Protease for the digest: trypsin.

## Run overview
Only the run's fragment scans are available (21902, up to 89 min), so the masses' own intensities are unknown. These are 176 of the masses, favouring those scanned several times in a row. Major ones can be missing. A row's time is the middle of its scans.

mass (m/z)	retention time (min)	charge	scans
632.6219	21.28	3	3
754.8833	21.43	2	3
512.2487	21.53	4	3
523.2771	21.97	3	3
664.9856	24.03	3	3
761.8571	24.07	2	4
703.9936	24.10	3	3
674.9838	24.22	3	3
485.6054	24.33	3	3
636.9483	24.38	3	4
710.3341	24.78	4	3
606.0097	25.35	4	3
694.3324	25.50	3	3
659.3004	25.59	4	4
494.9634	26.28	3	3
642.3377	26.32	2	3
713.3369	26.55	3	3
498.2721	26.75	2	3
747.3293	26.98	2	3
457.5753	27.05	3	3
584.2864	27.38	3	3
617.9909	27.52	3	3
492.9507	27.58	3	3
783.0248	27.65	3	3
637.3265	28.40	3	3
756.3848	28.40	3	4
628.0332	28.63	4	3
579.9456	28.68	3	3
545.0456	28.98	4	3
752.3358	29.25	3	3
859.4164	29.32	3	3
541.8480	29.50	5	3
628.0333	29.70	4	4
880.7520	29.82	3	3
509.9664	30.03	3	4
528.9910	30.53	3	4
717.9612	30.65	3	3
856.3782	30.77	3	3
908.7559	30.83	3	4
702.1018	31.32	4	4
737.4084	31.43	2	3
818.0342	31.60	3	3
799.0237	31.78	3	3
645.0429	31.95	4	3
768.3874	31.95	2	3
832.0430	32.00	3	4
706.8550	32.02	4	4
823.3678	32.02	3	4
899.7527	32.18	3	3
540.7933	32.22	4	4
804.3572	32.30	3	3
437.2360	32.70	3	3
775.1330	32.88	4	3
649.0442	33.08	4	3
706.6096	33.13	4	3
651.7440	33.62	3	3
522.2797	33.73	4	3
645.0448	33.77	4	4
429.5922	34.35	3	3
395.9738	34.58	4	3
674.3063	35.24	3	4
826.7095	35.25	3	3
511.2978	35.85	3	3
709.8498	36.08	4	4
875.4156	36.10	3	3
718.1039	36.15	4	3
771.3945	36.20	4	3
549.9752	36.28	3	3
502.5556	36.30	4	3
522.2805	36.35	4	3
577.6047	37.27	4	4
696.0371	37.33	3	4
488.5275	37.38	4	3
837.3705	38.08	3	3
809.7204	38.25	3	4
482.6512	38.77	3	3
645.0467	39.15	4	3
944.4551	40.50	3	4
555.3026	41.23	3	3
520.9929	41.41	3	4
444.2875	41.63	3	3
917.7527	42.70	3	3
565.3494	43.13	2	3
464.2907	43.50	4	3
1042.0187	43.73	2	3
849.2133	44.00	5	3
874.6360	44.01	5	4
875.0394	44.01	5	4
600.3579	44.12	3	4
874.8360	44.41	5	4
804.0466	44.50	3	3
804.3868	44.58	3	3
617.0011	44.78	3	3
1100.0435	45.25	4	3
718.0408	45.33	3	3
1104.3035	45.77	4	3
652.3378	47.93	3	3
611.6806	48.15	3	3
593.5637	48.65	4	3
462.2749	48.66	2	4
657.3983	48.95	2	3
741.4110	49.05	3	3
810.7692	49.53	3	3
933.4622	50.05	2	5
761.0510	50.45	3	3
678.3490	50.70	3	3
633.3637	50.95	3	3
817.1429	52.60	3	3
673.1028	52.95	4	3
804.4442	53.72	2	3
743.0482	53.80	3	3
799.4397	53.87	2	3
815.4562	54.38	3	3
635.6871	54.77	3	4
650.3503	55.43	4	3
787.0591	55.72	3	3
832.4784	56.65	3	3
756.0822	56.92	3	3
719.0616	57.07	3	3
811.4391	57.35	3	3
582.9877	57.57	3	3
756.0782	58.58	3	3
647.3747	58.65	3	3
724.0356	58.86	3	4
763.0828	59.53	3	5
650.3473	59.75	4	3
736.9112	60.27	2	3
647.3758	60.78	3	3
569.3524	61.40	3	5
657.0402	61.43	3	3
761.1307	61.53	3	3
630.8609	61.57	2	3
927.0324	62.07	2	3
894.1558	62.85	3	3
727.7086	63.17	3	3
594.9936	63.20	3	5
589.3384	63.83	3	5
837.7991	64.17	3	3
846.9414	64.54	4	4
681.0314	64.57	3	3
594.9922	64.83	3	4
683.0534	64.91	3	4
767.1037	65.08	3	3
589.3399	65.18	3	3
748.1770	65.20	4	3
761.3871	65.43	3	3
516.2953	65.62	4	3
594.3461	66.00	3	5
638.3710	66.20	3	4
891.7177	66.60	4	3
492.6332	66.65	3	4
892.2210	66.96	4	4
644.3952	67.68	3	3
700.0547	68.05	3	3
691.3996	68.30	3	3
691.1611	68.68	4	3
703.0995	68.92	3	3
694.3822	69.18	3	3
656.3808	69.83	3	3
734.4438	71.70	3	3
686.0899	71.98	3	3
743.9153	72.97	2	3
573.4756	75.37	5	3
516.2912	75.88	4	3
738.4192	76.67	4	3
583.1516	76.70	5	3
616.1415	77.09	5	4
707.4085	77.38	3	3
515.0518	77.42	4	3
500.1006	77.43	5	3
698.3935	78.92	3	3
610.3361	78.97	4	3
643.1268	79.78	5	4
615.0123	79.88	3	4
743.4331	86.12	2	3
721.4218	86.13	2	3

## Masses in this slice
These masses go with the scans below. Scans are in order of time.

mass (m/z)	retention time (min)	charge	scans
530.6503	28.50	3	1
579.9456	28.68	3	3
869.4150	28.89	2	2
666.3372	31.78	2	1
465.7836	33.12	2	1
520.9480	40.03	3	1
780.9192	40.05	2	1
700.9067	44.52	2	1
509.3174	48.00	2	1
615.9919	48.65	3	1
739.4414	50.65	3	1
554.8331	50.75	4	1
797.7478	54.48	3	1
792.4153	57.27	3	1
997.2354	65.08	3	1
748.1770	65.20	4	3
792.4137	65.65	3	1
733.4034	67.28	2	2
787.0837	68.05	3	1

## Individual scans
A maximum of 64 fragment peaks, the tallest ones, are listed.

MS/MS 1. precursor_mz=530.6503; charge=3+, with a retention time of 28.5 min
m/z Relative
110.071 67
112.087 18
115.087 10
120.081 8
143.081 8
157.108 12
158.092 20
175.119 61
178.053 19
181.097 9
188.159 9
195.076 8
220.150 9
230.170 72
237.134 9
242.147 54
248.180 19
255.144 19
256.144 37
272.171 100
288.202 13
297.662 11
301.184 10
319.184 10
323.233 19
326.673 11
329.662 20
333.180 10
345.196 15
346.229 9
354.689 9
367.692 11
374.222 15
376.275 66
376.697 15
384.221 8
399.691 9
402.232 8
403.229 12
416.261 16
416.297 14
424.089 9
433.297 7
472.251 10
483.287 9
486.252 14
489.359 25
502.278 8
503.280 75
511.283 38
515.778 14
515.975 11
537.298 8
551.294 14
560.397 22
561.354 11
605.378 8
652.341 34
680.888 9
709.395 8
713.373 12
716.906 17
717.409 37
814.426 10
Suggested sequence: (tmt)-NTRETAQAIK(tmt) [0.90]
Ions assigned:
m/z 112.087: imm. R-NH3
m/z 230.170: intact tag
m/z 301.184: b3(2+)
m/z 376.275: y1
m/z 489.359: y2
m/z 515.778: b7(2+)
m/z 551.294: b8(2+)
m/z 560.397: y3
m/z 713.373: b4-NH3
m/z 814.426: b5-NH3

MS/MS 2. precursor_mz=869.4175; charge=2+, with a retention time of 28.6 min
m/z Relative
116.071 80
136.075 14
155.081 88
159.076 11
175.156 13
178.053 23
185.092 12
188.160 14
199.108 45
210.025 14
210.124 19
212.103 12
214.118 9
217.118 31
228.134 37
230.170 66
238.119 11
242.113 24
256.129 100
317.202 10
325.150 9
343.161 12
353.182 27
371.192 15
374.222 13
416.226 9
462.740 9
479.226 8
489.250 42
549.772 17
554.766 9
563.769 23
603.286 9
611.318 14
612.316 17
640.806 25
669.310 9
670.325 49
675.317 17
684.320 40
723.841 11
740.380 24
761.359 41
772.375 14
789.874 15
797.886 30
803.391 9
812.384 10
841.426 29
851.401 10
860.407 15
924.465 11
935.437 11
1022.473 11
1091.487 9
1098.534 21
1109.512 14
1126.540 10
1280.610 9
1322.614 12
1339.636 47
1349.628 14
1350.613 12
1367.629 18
Suggested sequence: (tmt)-SGDRSGYSSPGSPGTP [0.99]
Ions assigned:
m/z 116.071: y1
m/z 136.075: imm. Y
m/z 155.081: int. PG
m/z 159.076: int. GT
m/z 185.092: int. SP
m/z 199.108: y2-H2O
m/z 217.118: y2
m/z 230.170: intact tag
m/z 242.113: int. SPG
m/z 256.129: y3-H2O
m/z 317.202: b1
m/z 343.161: int. SPGT
m/z 353.182: y4-H2O
m/z 371.192: y4
m/z 374.222: b2
m/z 489.250: b3
m/z 554.766: b9-H2O(2+)
m/z 563.769: b9(2+)
m/z 603.286: b10-H2O(2+)
m/z 640.806: b11(2+)
m/z 675.317: b12-H2O(2+)
m/z 684.320: b12(2+)
m/z 723.841: b13-H2O(2+)
m/z 761.359: b14(2+)
m/z 772.375: b6-NH3
m/z 860.407: prec-H2O(2+)
m/z 935.437: b7-NH3
m/z 1022.473: b8-NH3
m/z 1098.534: a9
m/z 1109.512: b9-NH3
m/z 1126.540: b9
m/z 1280.610: b11
m/z 1339.636: a12
m/z 1349.628: b12-H2O
m/z 1350.613: b12-NH3
m/z 1367.629: b12

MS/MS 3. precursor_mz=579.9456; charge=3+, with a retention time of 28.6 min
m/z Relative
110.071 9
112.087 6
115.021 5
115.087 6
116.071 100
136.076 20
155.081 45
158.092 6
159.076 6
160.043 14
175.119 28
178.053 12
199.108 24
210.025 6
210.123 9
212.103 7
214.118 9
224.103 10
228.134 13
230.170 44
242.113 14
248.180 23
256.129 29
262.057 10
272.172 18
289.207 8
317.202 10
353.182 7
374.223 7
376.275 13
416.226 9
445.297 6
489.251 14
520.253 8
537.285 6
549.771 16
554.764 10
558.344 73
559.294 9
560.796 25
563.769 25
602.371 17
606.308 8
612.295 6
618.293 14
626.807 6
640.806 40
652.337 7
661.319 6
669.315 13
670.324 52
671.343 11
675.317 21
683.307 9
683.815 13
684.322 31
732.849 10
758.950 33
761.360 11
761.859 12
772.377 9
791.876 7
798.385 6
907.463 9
Same neutral mass as scan 2, at another charge and at about the same time. Shared peaks include that scan's b1, b2, b3, b9(2+), b11(2+), b12(2+), b14(2+) and y1.
Suggested sequence: (tmt)-SGDRSGYSSPGSPGTP [0.99]
Ions assigned:
m/z 112.087: imm. R-NH3
m/z 116.071: y1
m/z 136.076: imm. Y
m/z 199.108: y2-H2O
m/z 224.103: int. SPG-H2O
m/z 230.170: intact tag
m/z 242.113: int. SPG
m/z 256.129: y3-H2O
m/z 289.207: a1
m/z 317.202: b1
m/z 353.182: y4-H2O
m/z 374.223: b2
m/z 489.251: b3
m/z 520.253: b8(2+)
m/z 554.764: b9-H2O(2+)
m/z 563.769: b9(2+)
m/z 612.295: y7
m/z 640.806: b11(2+)
m/z 675.317: b12-H2O(2+)
m/z 684.322: b12(2+)
m/z 732.849: b13(2+)
m/z 761.360: b14(2+)
m/z 761.859: b14(2+)+i
m/z 772.377: b6-NH3

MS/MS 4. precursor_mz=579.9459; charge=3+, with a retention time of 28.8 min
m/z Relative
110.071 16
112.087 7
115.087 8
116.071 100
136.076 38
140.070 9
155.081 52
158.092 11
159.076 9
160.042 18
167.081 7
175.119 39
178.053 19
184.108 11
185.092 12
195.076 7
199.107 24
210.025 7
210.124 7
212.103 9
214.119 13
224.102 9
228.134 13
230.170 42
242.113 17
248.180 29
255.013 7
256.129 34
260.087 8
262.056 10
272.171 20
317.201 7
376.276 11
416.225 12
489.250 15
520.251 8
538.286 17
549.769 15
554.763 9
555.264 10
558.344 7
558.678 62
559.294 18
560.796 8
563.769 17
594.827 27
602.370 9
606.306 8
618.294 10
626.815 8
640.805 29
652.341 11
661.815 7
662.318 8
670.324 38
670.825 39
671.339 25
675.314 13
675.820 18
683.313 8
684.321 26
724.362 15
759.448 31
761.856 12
The same precursor as scan 3 and at about the same time. Shared peaks include that scan's b1, b3, b8(2+), b9(2+), b11(2+), b12(2+) and y1.
Suggested sequence: (tmt)-SGDRSGYSSPGSPGTP [0.80]
Ions assigned:
m/z 112.087: imm. R-NH3
m/z 116.071: y1
m/z 136.076: imm. Y
m/z 199.107: y2-H2O
m/z 224.102: int. SPG-H2O
m/z 230.170: intact tag
m/z 242.113: int. SPG
m/z 256.129: y3-H2O
m/z 317.201: b1
m/z 489.250: b3
m/z 520.251: b8(2+)
m/z 554.763: b9-H2O(2+)
m/z 555.264: b9-H2O(2+)+i
m/z 563.769: b9(2+)
m/z 640.805: b11(2+)
m/z 675.314: b12-H2O(2+)
m/z 675.820: b12-H2O(2+)+i
m/z 684.321: b12(2+)

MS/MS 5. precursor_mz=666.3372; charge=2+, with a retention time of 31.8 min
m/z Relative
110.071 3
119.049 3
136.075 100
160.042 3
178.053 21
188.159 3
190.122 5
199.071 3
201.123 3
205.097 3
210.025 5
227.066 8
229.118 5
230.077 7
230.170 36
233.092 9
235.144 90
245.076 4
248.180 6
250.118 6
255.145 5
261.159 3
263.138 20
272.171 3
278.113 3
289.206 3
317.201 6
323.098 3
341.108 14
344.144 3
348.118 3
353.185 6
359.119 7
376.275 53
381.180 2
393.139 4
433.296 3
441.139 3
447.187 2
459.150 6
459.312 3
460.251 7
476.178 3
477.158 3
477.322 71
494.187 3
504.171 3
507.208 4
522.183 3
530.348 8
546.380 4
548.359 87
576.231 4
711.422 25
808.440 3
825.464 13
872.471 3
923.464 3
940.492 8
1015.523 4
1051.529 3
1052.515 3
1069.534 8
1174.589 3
Suggested sequence: YVEDNYATK(tmt) [0.99]
Ions assigned:
m/z 136.075: imm. Y
m/z 201.123: int. VE-CO
m/z 227.066: int. ED-H2O
m/z 229.118: int. VE
m/z 230.077: int. DN
m/z 230.170: intact tag
m/z 235.144: a2
m/z 245.076: int. ED
m/z 250.118: int. NY-CO
m/z 263.138: b2
m/z 278.113: int. NY
m/z 341.108: int. EDN-H2O
m/z 344.144: int. VED
m/z 359.119: int. EDN
m/z 376.275: y1
m/z 393.139: int. DNY
m/z 459.312: y2-H2O
m/z 477.322: y2
m/z 507.208: b4
m/z 522.183: int. EDNY
m/z 530.348: y3-H2O
m/z 548.359: y3
m/z 711.422: y4
m/z 808.440: y5-NH3
m/z 825.464: y5
m/z 923.464: y6-NH3
m/z 940.492: y6
m/z 1051.529: y7-H2O
m/z 1052.515: y7-NH3
m/z 1069.534: y7

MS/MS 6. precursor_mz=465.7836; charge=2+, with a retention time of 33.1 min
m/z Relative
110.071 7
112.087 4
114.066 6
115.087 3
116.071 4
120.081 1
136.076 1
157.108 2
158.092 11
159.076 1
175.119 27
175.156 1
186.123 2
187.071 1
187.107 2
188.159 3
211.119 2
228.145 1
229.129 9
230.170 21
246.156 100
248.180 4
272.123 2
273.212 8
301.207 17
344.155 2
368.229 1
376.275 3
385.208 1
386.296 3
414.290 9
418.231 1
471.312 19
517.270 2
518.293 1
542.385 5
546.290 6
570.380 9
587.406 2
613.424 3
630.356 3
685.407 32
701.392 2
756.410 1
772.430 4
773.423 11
Suggested sequence: (tmt)-ALGVDAR [0.99]
Ions assigned:
m/z 112.087: imm. R-NH3
m/z 157.108: y1-H2O
m/z 158.092: y1-NH3
m/z 159.076: int. DA-CO
m/z 175.119: y1
m/z 187.071: int. DA
m/z 228.145: y2-H2O
m/z 229.129: y2-NH3
m/z 230.170: intact tag
m/z 246.156: y2
m/z 272.123: int. GVD
m/z 273.212: a1
m/z 301.207: b1
m/z 344.155: y3-NH3
m/z 385.208: int. LGVD
m/z 386.296: a2
m/z 414.290: b2
m/z 471.312: b3
m/z 517.270: y5
m/z 542.385: a4
m/z 570.380: b4
m/z 630.356: y6
m/z 685.407: b5

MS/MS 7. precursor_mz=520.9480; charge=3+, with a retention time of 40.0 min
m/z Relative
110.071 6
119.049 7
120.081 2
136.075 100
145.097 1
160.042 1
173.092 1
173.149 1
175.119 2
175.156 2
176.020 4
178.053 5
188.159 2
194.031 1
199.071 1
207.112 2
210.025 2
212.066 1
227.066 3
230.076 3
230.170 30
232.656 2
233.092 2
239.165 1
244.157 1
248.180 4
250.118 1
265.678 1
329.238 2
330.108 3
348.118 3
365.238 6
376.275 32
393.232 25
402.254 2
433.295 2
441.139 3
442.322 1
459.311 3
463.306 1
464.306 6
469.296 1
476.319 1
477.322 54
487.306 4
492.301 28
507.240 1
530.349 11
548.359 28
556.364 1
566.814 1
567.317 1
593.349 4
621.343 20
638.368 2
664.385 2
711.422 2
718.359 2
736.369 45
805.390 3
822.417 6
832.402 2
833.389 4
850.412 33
Relative to scan 5, the neutral mass is about 229.16 Da heavier. Shared peaks include scan 5's y1, y2, y3 and y4. Moved by the same mass: scan 5's b2 to 492.301, b4 to 736.369.
Suggested sequence: (tmt)-YVEDNYATK(tmt) [0.99]
Ions assigned:
m/z 136.075: imm. Y
m/z 145.097: int. AT-CO
m/z 173.092: int. AT
m/z 230.076: int. DN
m/z 230.170: intact tag
m/z 239.165: y2(2+)
m/z 265.678: y3-H2O(2+)
m/z 365.238: a1
m/z 376.275: y1
m/z 393.232: b1
m/z 459.311: y2-H2O
m/z 464.306: a2
m/z 477.322: y2
m/z 492.301: b2
m/z 530.349: y3-H2O
m/z 548.359: y3
m/z 593.349: a3
m/z 621.343: b3
m/z 711.422: y4
m/z 718.359: b4-H2O
m/z 736.369: b4
m/z 822.417: a5
m/z 832.402: b5-H2O
m/z 833.389: b5-NH3
m/z 850.412: b5

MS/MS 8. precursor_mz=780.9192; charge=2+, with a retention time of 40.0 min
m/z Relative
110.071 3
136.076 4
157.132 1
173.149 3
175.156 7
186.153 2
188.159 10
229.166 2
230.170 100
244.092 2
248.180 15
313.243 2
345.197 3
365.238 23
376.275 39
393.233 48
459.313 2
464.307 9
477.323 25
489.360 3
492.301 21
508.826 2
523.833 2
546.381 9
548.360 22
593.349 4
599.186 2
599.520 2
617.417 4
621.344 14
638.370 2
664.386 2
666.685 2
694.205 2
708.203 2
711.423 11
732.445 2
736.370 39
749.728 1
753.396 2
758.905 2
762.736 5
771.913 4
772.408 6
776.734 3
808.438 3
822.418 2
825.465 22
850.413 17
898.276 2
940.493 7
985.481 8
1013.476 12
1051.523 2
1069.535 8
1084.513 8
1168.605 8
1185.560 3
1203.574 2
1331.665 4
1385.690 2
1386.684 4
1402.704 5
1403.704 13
The same neutral mass as scan 7, in a different charge state and at about the same time. Recurring here: scan 7's b2, b3, b4, b5, y1, y2, y3 and y4.
Suggested sequence: (tmt)-YVEDNYATK(tmt) [0.99]
Ions assigned:
m/z 136.076: imm. Y
m/z 230.170: intact tag
m/z 365.238: a1
m/z 376.275: y1
m/z 393.233: b1
m/z 459.313: y2-H2O
m/z 464.307: a2
m/z 477.323: y2
m/z 492.301: b2
m/z 548.360: y3
m/z 593.349: a3
m/z 621.344: b3
m/z 711.423: y4
m/z 736.370: b4
m/z 771.913: prec-H2O(2+)
m/z 772.408: prec-NH3(2+)
m/z 808.438: y5-NH3
m/z 822.418: a5
m/z 825.465: y5
m/z 850.413: b5
m/z 940.493: y6
m/z 985.481: a6
m/z 1013.476: b6
m/z 1051.523: y7-H2O
m/z 1069.535: y7
m/z 1084.513: b7
m/z 1168.605: y8
m/z 1185.560: b8

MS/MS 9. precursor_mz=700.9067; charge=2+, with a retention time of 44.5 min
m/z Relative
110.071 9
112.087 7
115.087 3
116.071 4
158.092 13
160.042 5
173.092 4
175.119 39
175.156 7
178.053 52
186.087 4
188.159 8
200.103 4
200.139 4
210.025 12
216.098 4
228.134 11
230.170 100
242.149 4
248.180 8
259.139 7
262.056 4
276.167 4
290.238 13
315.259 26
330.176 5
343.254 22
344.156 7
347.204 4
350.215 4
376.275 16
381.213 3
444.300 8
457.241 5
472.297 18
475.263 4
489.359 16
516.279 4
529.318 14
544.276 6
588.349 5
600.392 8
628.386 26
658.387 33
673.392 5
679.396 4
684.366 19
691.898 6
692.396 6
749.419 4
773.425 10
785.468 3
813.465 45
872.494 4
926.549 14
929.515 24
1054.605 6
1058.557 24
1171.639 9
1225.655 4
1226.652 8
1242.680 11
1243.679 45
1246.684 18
Suggested sequence: (tmt)-IEGVANLQATR [0.99]
Ions assigned:
m/z 112.087: imm. R-NH3
m/z 158.092: y1-NH3
m/z 173.092: int. AT
m/z 175.119: y1
m/z 186.087: int. AN
m/z 200.103: int. QA
m/z 200.139: int. NL-CO
m/z 228.134: int. NL
m/z 230.170: intact tag
m/z 242.149: int. LQ
m/z 259.139: y2-NH3
m/z 276.167: y2
m/z 315.259: a1
m/z 330.176: y3-NH3
m/z 343.254: b1
m/z 347.204: y3
m/z 444.300: a2
m/z 472.297: b2
m/z 475.263: y4
m/z 529.318: b3
m/z 588.349: y5
m/z 600.392: a4
m/z 628.386: b4
m/z 691.898: prec-H2O(2+)
m/z 692.396: prec-NH3(2+)
m/z 773.425: y7
m/z 785.468: a6
m/z 813.465: b6
m/z 872.494: y8
m/z 926.549: b7
m/z 929.515: y9
m/z 1054.605: b8
m/z 1058.557: y10

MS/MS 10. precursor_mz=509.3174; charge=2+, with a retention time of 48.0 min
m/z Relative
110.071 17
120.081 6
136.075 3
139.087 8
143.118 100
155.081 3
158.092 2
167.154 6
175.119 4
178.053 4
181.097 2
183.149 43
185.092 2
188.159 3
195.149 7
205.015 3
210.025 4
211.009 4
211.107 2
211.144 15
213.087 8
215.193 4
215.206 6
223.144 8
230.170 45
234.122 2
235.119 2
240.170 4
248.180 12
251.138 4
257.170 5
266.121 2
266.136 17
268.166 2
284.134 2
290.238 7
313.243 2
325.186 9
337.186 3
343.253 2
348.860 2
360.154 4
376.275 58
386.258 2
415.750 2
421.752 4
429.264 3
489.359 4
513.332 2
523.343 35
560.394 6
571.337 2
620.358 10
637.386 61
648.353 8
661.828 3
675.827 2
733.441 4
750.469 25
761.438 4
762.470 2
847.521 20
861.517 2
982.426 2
Suggested sequence: unidentified

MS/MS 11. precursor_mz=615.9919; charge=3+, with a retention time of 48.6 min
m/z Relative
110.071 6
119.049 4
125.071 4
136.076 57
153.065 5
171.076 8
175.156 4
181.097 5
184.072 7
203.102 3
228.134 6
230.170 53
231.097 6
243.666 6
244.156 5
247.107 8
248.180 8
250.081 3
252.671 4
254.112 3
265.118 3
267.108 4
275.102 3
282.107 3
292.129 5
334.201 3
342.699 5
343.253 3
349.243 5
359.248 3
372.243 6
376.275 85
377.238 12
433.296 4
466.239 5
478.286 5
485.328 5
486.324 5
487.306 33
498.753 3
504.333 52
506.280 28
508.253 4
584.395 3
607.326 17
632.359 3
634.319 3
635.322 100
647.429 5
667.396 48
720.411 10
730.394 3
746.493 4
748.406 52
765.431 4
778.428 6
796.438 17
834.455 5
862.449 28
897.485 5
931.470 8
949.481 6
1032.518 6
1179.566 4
Suggested sequence: (tmt)-FEELNSTEYQK(tmt) [0.99]
Ions assigned:
m/z 136.076: imm. Y
m/z 203.102: int. TE-CO
m/z 228.134: int. LN
m/z 230.170: intact tag
m/z 231.097: int. TE
m/z 244.156: y2-NH3(2+)
m/z 252.671: y2(2+)
m/z 292.129: int. YQ
m/z 334.201: y3(2+)
m/z 349.243: a1
m/z 359.248: y1-NH3
m/z 376.275: y1
m/z 377.238: b1
m/z 478.286: a2
m/z 486.324: y2-H2O
m/z 487.306: y2-NH3
m/z 504.333: y2
m/z 506.280: b2
m/z 607.326: a3
m/z 635.322: b3
m/z 667.396: y3
m/z 720.411: a4
m/z 730.394: b4-H2O
m/z 748.406: b4
m/z 778.428: y4-H2O
m/z 796.438: y4
m/z 834.455: a5
m/z 862.449: b5
m/z 897.485: y5
m/z 931.470: b6-H2O
m/z 949.481: b6
m/z 1032.518: b7-H2O
m/z 1179.566: b8

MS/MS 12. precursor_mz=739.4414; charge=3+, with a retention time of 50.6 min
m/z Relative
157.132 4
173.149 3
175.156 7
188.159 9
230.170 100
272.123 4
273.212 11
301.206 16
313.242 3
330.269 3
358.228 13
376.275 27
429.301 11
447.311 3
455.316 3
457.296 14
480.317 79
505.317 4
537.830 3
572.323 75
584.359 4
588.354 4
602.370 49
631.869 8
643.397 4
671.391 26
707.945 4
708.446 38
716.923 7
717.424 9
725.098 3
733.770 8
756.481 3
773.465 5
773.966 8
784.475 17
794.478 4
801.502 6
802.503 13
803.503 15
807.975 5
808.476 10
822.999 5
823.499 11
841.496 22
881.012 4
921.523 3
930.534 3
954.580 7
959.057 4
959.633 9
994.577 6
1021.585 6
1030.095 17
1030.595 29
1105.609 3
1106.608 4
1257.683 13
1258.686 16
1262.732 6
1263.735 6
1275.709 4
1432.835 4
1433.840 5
Suggested sequence: (tmt)-AGVDVLGISTDK(tmt)PEK(tmt) [0.99]
Ions assigned:
m/z 230.170: intact tag
m/z 272.123: int. GVD
m/z 273.212: a1
m/z 301.206: b1
m/z 358.228: b2
m/z 376.275: y1
m/z 429.301: a3
m/z 455.316: int. K(tmt)P
m/z 457.296: b3
m/z 480.317: y4(2+)
m/z 505.317: y2
m/z 537.830: y5(2+)
m/z 572.323: b4
m/z 584.359: y3-H2O
m/z 588.354: y6(2+)
m/z 602.370: y3
m/z 631.869: y7(2+)
m/z 643.397: a5
m/z 671.391: b5
m/z 716.923: y9(2+)
m/z 717.424: y9(2+)+i
m/z 733.770: prec-NH3(3+)
m/z 756.481: a6
m/z 773.465: y10(2+)
m/z 773.966: y10(2+)+i
m/z 784.475: b6
m/z 807.975: b12(2+)
m/z 822.999: y11(2+)
m/z 841.496: b7
m/z 954.580: b8
m/z 959.633: y4
m/z 1257.683: b11
m/z 1258.686: b11+i
m/z 1262.732: y7
m/z 1263.735: y7+i
m/z 1432.835: y9
m/z 1433.840: y9+i

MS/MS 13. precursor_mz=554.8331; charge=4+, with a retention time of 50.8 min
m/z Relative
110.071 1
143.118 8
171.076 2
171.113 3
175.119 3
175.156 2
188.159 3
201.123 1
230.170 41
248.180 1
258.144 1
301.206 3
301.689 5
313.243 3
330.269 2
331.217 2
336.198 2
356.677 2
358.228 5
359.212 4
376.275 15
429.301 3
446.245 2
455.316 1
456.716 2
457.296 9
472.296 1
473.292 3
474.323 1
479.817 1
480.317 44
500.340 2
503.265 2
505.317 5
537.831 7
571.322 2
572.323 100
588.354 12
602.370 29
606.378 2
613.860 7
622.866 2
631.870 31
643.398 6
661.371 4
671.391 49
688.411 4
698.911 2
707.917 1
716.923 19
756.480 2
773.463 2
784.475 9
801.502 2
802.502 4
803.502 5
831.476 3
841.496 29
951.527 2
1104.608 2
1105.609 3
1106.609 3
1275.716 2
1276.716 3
Same neutral mass as scan 12, in a different charge state and at about the same time. Recurring here: scan 12's y2, y3, y4(2+), y5(2+), y6(2+), y7(2+), y9(2+) and y10(2+).
Suggested sequence: (tmt)-AGVDVLGISTDK(tmt)PEK(tmt) [0.99]
Ions assigned:
m/z 143.118: int. LG-CO
m/z 171.113: int. LG
m/z 201.123: int. IS
m/z 230.170: intact tag
m/z 258.144: int. GIS
m/z 301.206: b1
m/z 301.689: y3(2+)
m/z 358.228: b2
m/z 376.275: y1
m/z 429.301: a3
m/z 455.316: int. K(tmt)P
m/z 457.296: b3
m/z 473.292: int. DK(tmt)
m/z 480.317: y4(2+)
m/z 505.317: y2
m/z 537.831: y5(2+)
m/z 572.323: b4
m/z 588.354: y6(2+)
m/z 602.370: y3
m/z 622.866: y7-H2O(2+)
m/z 631.870: y7(2+)
m/z 643.398: a5
m/z 661.371: int. STDK(tmt)
m/z 671.391: b5
m/z 688.411: y8(2+)
m/z 707.917: y9-H2O(2+)
m/z 716.923: y9(2+)
m/z 756.480: a6
m/z 773.463: y10(2+)
m/z 784.475: b6
m/z 841.496: b7

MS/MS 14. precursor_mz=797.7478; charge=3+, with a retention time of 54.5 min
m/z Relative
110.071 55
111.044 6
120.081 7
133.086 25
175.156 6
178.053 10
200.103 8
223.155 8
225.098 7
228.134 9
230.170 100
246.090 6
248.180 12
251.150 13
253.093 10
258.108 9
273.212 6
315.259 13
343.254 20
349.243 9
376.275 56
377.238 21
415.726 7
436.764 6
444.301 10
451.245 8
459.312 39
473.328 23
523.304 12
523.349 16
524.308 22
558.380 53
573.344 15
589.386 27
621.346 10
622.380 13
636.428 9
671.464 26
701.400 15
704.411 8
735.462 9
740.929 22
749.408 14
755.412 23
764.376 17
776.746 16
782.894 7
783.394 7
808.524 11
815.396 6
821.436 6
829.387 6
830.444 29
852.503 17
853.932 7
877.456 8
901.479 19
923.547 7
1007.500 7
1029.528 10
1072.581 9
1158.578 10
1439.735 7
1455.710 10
Suggested sequence: (tmt)-ITEQEAQEM(ox)VDHLVM(ox)K(tmt) [0.99]
Ions assigned:
m/z 110.071: imm. H
m/z 230.170: intact tag
m/z 315.259: a1
m/z 343.254: b1
m/z 376.275: y1
m/z 436.764: y5(2+)
m/z 444.301: b2
m/z 459.312: y2-CH4SO
m/z 558.380: y3-CH4SO
m/z 573.344: b3
m/z 622.380: y3
m/z 671.464: y4-CH4SO
m/z 701.400: b4
m/z 735.462: y4
m/z 808.524: y5-CH4SO
m/z 830.444: b5
m/z 901.479: b6
m/z 923.547: y6-CH4SO
m/z 1158.578: b8
m/z 1455.710: b11-CH4SO

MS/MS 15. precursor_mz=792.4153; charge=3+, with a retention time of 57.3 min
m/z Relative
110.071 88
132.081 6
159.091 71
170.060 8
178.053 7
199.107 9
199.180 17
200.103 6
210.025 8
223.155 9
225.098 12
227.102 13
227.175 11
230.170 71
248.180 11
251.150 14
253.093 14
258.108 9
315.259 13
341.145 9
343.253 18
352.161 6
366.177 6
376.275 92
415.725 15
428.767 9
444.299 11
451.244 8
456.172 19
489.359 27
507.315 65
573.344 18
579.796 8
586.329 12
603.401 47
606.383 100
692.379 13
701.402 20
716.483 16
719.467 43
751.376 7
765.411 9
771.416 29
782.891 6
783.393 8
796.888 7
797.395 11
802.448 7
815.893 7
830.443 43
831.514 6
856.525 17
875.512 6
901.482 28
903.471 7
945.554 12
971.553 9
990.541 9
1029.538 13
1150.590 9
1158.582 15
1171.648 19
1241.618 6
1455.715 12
Against scan 14, this peptide measures about 16.00 Da lighter. Shared peaks include that scan's b1, b2, b3, b4, b5, b6, b8 and y1. Shifted by that mass, divided by the ion's charge: that scan's y3 to 606.383, y4 to 719.467, y5(2+) to 428.767.
Suggested sequence: (tmt)-ITEQEAQEM(ox)VDHLVMK(tmt) [0.99]
Ions assigned:
m/z 110.071: imm. H
m/z 200.103: int. AQ
m/z 223.155: int. HL-CO
m/z 225.098: int. DH-CO
m/z 230.170: intact tag
m/z 251.150: int. HL
m/z 253.093: int. DH
m/z 258.108: int. EQ
m/z 315.259: a1
m/z 343.253: b1
m/z 352.161: int. VDH
m/z 366.177: int. DHL
m/z 376.275: y1
m/z 428.767: y5(2+)
m/z 444.299: b2
m/z 507.315: y2
m/z 573.344: b3
m/z 606.383: y3
m/z 701.402: b4
m/z 719.467: y4
m/z 802.448: a5
m/z 830.443: b5
m/z 856.525: y5
m/z 901.482: b6
m/z 971.553: y6
m/z 1029.538: b7
m/z 1158.582: b8
m/z 1241.618: b9-CH4SO
m/z 1455.715: b11-CH4SO

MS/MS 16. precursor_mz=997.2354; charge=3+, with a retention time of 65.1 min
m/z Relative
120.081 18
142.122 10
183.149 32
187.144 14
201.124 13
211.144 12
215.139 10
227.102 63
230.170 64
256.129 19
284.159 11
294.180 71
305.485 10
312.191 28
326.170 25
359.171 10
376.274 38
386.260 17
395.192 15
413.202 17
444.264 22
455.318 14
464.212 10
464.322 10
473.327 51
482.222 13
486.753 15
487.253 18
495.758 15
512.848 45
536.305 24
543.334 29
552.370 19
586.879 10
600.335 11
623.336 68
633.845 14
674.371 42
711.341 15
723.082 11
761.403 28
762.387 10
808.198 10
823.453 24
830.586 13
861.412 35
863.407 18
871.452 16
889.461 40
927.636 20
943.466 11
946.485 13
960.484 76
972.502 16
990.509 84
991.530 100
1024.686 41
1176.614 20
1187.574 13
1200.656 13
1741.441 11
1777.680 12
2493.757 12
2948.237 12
Suggested sequence: (tmt)-PC(cam)IC(cam)TVPEVSSVFIFPPK(tmt)PK(tmt) [0.90]
Ions assigned:
m/z 120.081: imm. F
m/z 230.170: intact tag
m/z 326.170: int. VPE
m/z 376.274: y1
m/z 413.202: int. PEVS
m/z 455.318: y2-H2O
m/z 464.322: y4(2+)
m/z 473.327: y2
m/z 487.253: b2
m/z 512.848: y5(2+)
m/z 552.370: int. PPK(tmt)
m/z 600.335: b3
m/z 830.586: y3
m/z 861.412: b5
m/z 927.636: y4
m/z 960.484: b6
m/z 1024.686: y5

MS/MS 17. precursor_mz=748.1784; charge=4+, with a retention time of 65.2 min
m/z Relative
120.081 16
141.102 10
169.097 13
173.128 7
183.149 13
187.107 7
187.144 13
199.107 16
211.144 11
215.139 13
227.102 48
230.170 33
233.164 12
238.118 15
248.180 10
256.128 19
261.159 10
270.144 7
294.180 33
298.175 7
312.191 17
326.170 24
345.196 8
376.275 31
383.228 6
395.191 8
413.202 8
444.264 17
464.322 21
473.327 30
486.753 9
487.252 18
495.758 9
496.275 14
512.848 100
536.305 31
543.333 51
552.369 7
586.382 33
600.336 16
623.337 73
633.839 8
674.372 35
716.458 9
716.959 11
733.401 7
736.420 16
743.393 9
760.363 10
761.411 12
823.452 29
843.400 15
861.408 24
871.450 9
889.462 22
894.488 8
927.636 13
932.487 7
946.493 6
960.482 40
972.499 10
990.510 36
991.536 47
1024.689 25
The same neutral mass as scan 16, in a different charge state and at about the same time. Shared peaks include scan 16's b5, b6, y1, y2, y4, y4(2+), y5 and y5(2+).
Suggested sequence: (tmt)-PC(cam)IC(cam)TVPEVSSVFIFPPK(tmt)PK(tmt) [0.99]
Ions assigned:
m/z 120.081: imm. F
m/z 230.170: intact tag
m/z 298.175: int. TVP
m/z 326.170: int. VPE
m/z 376.275: y1
m/z 413.202: int. PEVS
m/z 464.322: y4(2+)
m/z 473.327: y2
m/z 487.252: b2
m/z 512.848: y5(2+)
m/z 552.369: int. PPK(tmt)
m/z 586.382: y6(2+)
m/z 600.336: b3
m/z 716.458: y8(2+)
m/z 716.959: y8(2+)+i
m/z 760.363: b4
m/z 843.400: b5-H2O
m/z 861.408: b5
m/z 927.636: y4
m/z 932.487: a6
m/z 960.482: b6
m/z 1024.689: y5

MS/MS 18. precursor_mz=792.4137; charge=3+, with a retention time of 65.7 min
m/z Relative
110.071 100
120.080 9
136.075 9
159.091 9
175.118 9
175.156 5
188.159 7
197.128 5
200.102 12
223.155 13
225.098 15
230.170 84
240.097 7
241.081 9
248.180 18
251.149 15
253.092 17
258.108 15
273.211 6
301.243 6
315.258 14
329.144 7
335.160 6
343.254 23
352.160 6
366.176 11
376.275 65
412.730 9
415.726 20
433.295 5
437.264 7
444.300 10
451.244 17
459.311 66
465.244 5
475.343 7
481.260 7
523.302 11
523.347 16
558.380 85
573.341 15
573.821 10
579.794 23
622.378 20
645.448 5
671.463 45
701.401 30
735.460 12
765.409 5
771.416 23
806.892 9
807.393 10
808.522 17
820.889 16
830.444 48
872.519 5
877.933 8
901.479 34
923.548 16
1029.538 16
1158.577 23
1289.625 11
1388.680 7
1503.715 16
The same precursor as scan 15, but 8 min later. A modification may sit on another residue here, which would move the fragments between the two sites. The peaks in common include scan 15's b2, b3, b4, b5, b6, b7, b8 and y1.
Suggested sequence: (tmt)-ITEQEAQEMVDHLVM(ox)K(tmt) [0.99]
Ions assigned:
m/z 110.071: imm. H
m/z 230.170: intact tag
m/z 315.258: a1
m/z 329.144: int. QEA
m/z 343.254: b1
m/z 352.160: int. VDH
m/z 366.176: int. DHL
m/z 376.275: y1
m/z 444.300: b2
m/z 459.311: y2-CH4SO
m/z 465.244: int. VDHL
m/z 558.380: y3-CH4SO
m/z 573.341: b3
m/z 622.378: y3
m/z 671.463: y4-CH4SO
m/z 701.401: b4
m/z 735.460: y4
m/z 808.522: y5-CH4SO
m/z 820.889: b12(2+)
m/z 830.444: b5
m/z 872.519: y5
m/z 901.479: b6
m/z 923.548: y6-CH4SO
m/z 1029.538: b7
m/z 1158.577: b8
m/z 1289.625: b9
m/z 1388.680: b10
m/z 1503.715: b11

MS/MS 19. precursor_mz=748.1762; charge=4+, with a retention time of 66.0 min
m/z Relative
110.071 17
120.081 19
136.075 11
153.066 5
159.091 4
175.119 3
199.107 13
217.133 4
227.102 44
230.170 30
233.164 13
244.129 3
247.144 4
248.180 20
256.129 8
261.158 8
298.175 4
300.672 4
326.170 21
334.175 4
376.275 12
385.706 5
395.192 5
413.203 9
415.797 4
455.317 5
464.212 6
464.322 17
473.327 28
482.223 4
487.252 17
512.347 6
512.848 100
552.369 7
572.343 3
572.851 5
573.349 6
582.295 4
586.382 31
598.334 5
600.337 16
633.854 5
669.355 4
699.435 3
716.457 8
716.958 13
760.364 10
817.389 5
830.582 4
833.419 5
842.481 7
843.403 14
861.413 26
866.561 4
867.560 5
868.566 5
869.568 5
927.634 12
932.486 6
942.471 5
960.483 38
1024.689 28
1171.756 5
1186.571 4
The same neutral mass as scan 16, at another charge. Recurring here: that scan's b6, y1, y2, y3, y4, y4(2+), y5 and y5(2+).
Suggested sequence: (tmt)-PC(cam)IC(cam)TVPEVSSVFIFPPK(tmt)PK(tmt) [0.99]
Ions assigned:
m/z 120.081: imm. F
m/z 199.107: int. PE-CO
m/z 227.102: int. PE
m/z 230.170: intact tag
m/z 233.164: int. FI-CO
m/z 247.144: int. VF
m/z 261.158: int. FI
m/z 298.175: int. TVP
m/z 326.170: int. VPE
m/z 334.175: int. SVF
m/z 376.275: y1
m/z 413.203: int. PEVS
m/z 415.797: y3(2+)
m/z 455.317: y2-H2O
m/z 464.322: y4(2+)
m/z 473.327: y2
m/z 487.252: b2
m/z 512.848: y5(2+)
m/z 552.369: int. PPK(tmt)
m/z 572.343: a3
m/z 586.382: y6(2+)
m/z 600.337: b3
m/z 699.435: int. FPPK(tmt)
m/z 716.457: y8(2+)
m/z 716.958: y8(2+)+i
m/z 760.364: b4
m/z 830.582: y3
m/z 833.419: a5
m/z 843.403: b5-H2O
m/z 861.413: b5
m/z 927.634: y4
m/z 932.486: a6
m/z 942.471: b6-H2O
m/z 960.483: b6
m/z 1024.689: y5
m/z 1171.756: y6
m/z 1186.571: b8

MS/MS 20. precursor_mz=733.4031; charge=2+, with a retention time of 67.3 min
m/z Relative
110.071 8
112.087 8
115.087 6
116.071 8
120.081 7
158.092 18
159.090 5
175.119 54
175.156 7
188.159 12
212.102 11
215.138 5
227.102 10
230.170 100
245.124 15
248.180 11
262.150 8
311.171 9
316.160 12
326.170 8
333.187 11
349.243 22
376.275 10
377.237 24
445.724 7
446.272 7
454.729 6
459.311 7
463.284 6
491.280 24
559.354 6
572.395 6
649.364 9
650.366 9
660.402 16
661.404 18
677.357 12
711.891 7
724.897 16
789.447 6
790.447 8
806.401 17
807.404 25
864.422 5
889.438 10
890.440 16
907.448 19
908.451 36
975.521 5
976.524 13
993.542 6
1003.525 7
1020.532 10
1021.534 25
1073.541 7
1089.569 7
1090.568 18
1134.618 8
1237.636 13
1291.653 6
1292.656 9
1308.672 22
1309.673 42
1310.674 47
Suggested sequence: (tmt)-FNWETLIASR [0.99]
Ions assigned:
m/z 112.087: imm. R-NH3
m/z 120.081: imm. F
m/z 158.092: y1-NH3
m/z 159.090: imm. W
m/z 175.119: y1
m/z 230.170: intact tag
m/z 245.124: y2-NH3
m/z 262.150: y2
m/z 316.160: y3-NH3
m/z 333.187: y3
m/z 349.243: a1
m/z 377.237: b1
m/z 446.272: y4
m/z 463.284: a2
m/z 491.280: b2
m/z 559.354: y5
m/z 649.364: a3
m/z 660.402: y6
m/z 677.357: b3
m/z 789.447: y7
m/z 806.401: b4
m/z 889.438: b5-H2O
m/z 907.448: b5
m/z 975.521: y8
m/z 1020.532: b6
m/z 1089.569: y9

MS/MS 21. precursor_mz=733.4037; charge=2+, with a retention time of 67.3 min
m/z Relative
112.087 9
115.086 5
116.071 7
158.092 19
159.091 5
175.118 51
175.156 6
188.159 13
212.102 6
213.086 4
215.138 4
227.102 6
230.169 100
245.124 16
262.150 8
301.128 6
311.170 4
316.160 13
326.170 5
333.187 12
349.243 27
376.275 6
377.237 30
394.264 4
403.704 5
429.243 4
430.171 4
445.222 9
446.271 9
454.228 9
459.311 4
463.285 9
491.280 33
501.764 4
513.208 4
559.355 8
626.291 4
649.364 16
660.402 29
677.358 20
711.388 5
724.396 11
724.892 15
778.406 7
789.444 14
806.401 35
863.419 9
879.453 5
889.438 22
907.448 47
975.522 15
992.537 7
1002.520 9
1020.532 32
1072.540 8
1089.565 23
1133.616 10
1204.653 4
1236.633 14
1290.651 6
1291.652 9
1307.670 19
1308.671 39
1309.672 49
Same precursor as scan 20 and at about the same time. The peaks in common include that scan's y2, y3, y4, y5, y6, y7, y8 and y9.
Suggested sequence: (tmt)-FNWETLIASR [0.99]
Ions assigned:
m/z 112.087: imm. R-NH3
m/z 158.092: y1-NH3
m/z 159.091: imm. W
m/z 175.118: y1
m/z 215.138: int. TL
m/z 230.169: intact tag
m/z 245.124: y2-NH3
m/z 262.150: y2
m/z 301.128: int. NW
m/z 316.160: y3-NH3
m/z 333.187: y3
m/z 349.243: a1
m/z 377.237: b1
m/z 429.243: y4-NH3
m/z 430.171: int. NWE
m/z 446.271: y4
m/z 463.285: a2
m/z 491.280: b2
m/z 559.355: y5
m/z 649.364: a3
m/z 660.402: y6
m/z 677.358: b3
m/z 724.396: prec-H2O(2+)
m/z 724.892: prec-NH3(2+)
m/z 778.406: a4
m/z 789.444: y7
m/z 806.401: b4
m/z 879.453: a5
m/z 889.438: b5-H2O
m/z 907.448: b5
m/z 975.522: y8
m/z 992.537: a6
m/z 1002.520: b6-H2O
m/z 1020.532: b6
m/z 1072.540: y9-NH3
m/z 1089.565: y9
m/z 1133.616: b7
m/z 1204.653: b8

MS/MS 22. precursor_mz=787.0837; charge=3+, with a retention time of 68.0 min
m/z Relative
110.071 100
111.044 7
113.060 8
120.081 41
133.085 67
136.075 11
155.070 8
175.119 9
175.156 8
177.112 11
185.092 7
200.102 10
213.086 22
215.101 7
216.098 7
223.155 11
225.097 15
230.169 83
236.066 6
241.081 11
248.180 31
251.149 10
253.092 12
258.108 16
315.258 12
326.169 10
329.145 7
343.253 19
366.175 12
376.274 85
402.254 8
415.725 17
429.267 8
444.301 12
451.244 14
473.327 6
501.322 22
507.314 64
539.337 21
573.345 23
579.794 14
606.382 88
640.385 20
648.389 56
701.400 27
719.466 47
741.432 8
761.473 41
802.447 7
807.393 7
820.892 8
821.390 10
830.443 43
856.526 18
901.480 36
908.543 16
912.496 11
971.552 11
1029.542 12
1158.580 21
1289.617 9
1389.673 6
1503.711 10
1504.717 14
Compared with scan 18, this peptide measures about 15.99 Da lighter. The peaks in common include that scan's b5, b6, b7, b8, b9, b11, b12(2+) and y1. Moved by the same mass: scan 18's y3 to 606.382, y4 to 719.466, y5 to 856.526.
Suggested sequence: (tmt)-ITEQEAQEMVDHLVMK(tmt) [0.99]
Ions assigned:
m/z 110.071: imm. H
m/z 200.102: int. AQ
m/z 215.101: int. VD
m/z 223.155: int. HL-CO
m/z 225.097: int. DH-CO
m/z 230.169: intact tag
m/z 251.149: int. HL
m/z 253.092: int. DH
m/z 258.108: int. EQ
m/z 315.258: a1
m/z 329.145: int. QEA
m/z 343.253: b1
m/z 366.175: int. DHL
m/z 376.274: y1
m/z 444.301: b2
m/z 507.314: y2
m/z 573.345: b3
m/z 606.382: y3
m/z 701.400: b4
m/z 719.466: y4
m/z 802.447: a5
m/z 820.892: b12(2+)
m/z 821.390: b12(2+)+i
m/z 830.443: b5
m/z 856.526: y5
m/z 901.480: b6
m/z 971.552: y6
m/z 1029.542: b7
m/z 1158.580: b8
m/z 1289.617: b9
m/z 1503.711: b11
m/z 1504.717: b11+i
Likely interfering peptide: (tmt)-ATVFIFPDLNTGNTTYK(tmt) (3+, m/z 787.43): b2 402.254, b3 501.322, y2 539.337, y3 640.385, b4 648.389, y4 741.432, b5 761.473, b6 908.543, y6 912.496

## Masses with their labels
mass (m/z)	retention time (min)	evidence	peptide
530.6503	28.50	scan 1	(tmt)-NTRETAQAIK(tmt)
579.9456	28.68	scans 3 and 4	(tmt)-SGDRSGYSSPGSPGTP
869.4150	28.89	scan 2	(tmt)-SGDRSGYSSPGSPGTP
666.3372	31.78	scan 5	YVEDNYATK(tmt)
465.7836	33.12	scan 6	(tmt)-ALGVDAR
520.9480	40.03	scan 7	(tmt)-YVEDNYATK(tmt)
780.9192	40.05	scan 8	(tmt)-YVEDNYATK(tmt)
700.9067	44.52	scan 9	(tmt)-IEGVANLQATR
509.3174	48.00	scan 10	unassigned
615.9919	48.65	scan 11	(tmt)-FEELNSTEYQK(tmt)
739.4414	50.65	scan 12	(tmt)-AGVDVLGISTDK(tmt)PEK(tmt)
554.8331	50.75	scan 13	(tmt)-AGVDVLGISTDK(tmt)PEK(tmt)
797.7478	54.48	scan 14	(tmt)-ITEQEAQEM(ox)VDHLVM(ox)K(tmt)
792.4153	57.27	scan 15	(tmt)-ITEQEAQEM(ox)VDHLVMK(tmt)
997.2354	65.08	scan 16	(tmt)-PC(cam)IC(cam)TVPEVSSVFIFPPK(tmt)PK(tmt)
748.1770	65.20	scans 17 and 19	(tmt)-PC(cam)IC(cam)TVPEVSSVFIFPPK(tmt)PK(tmt)
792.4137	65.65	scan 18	(tmt)-ITEQEAQEMVDHLVM(ox)K(tmt)
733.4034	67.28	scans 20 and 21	(tmt)-FNWETLIASR
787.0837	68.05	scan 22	(tmt)-ITEQEAQEMVDHLVMK(tmt)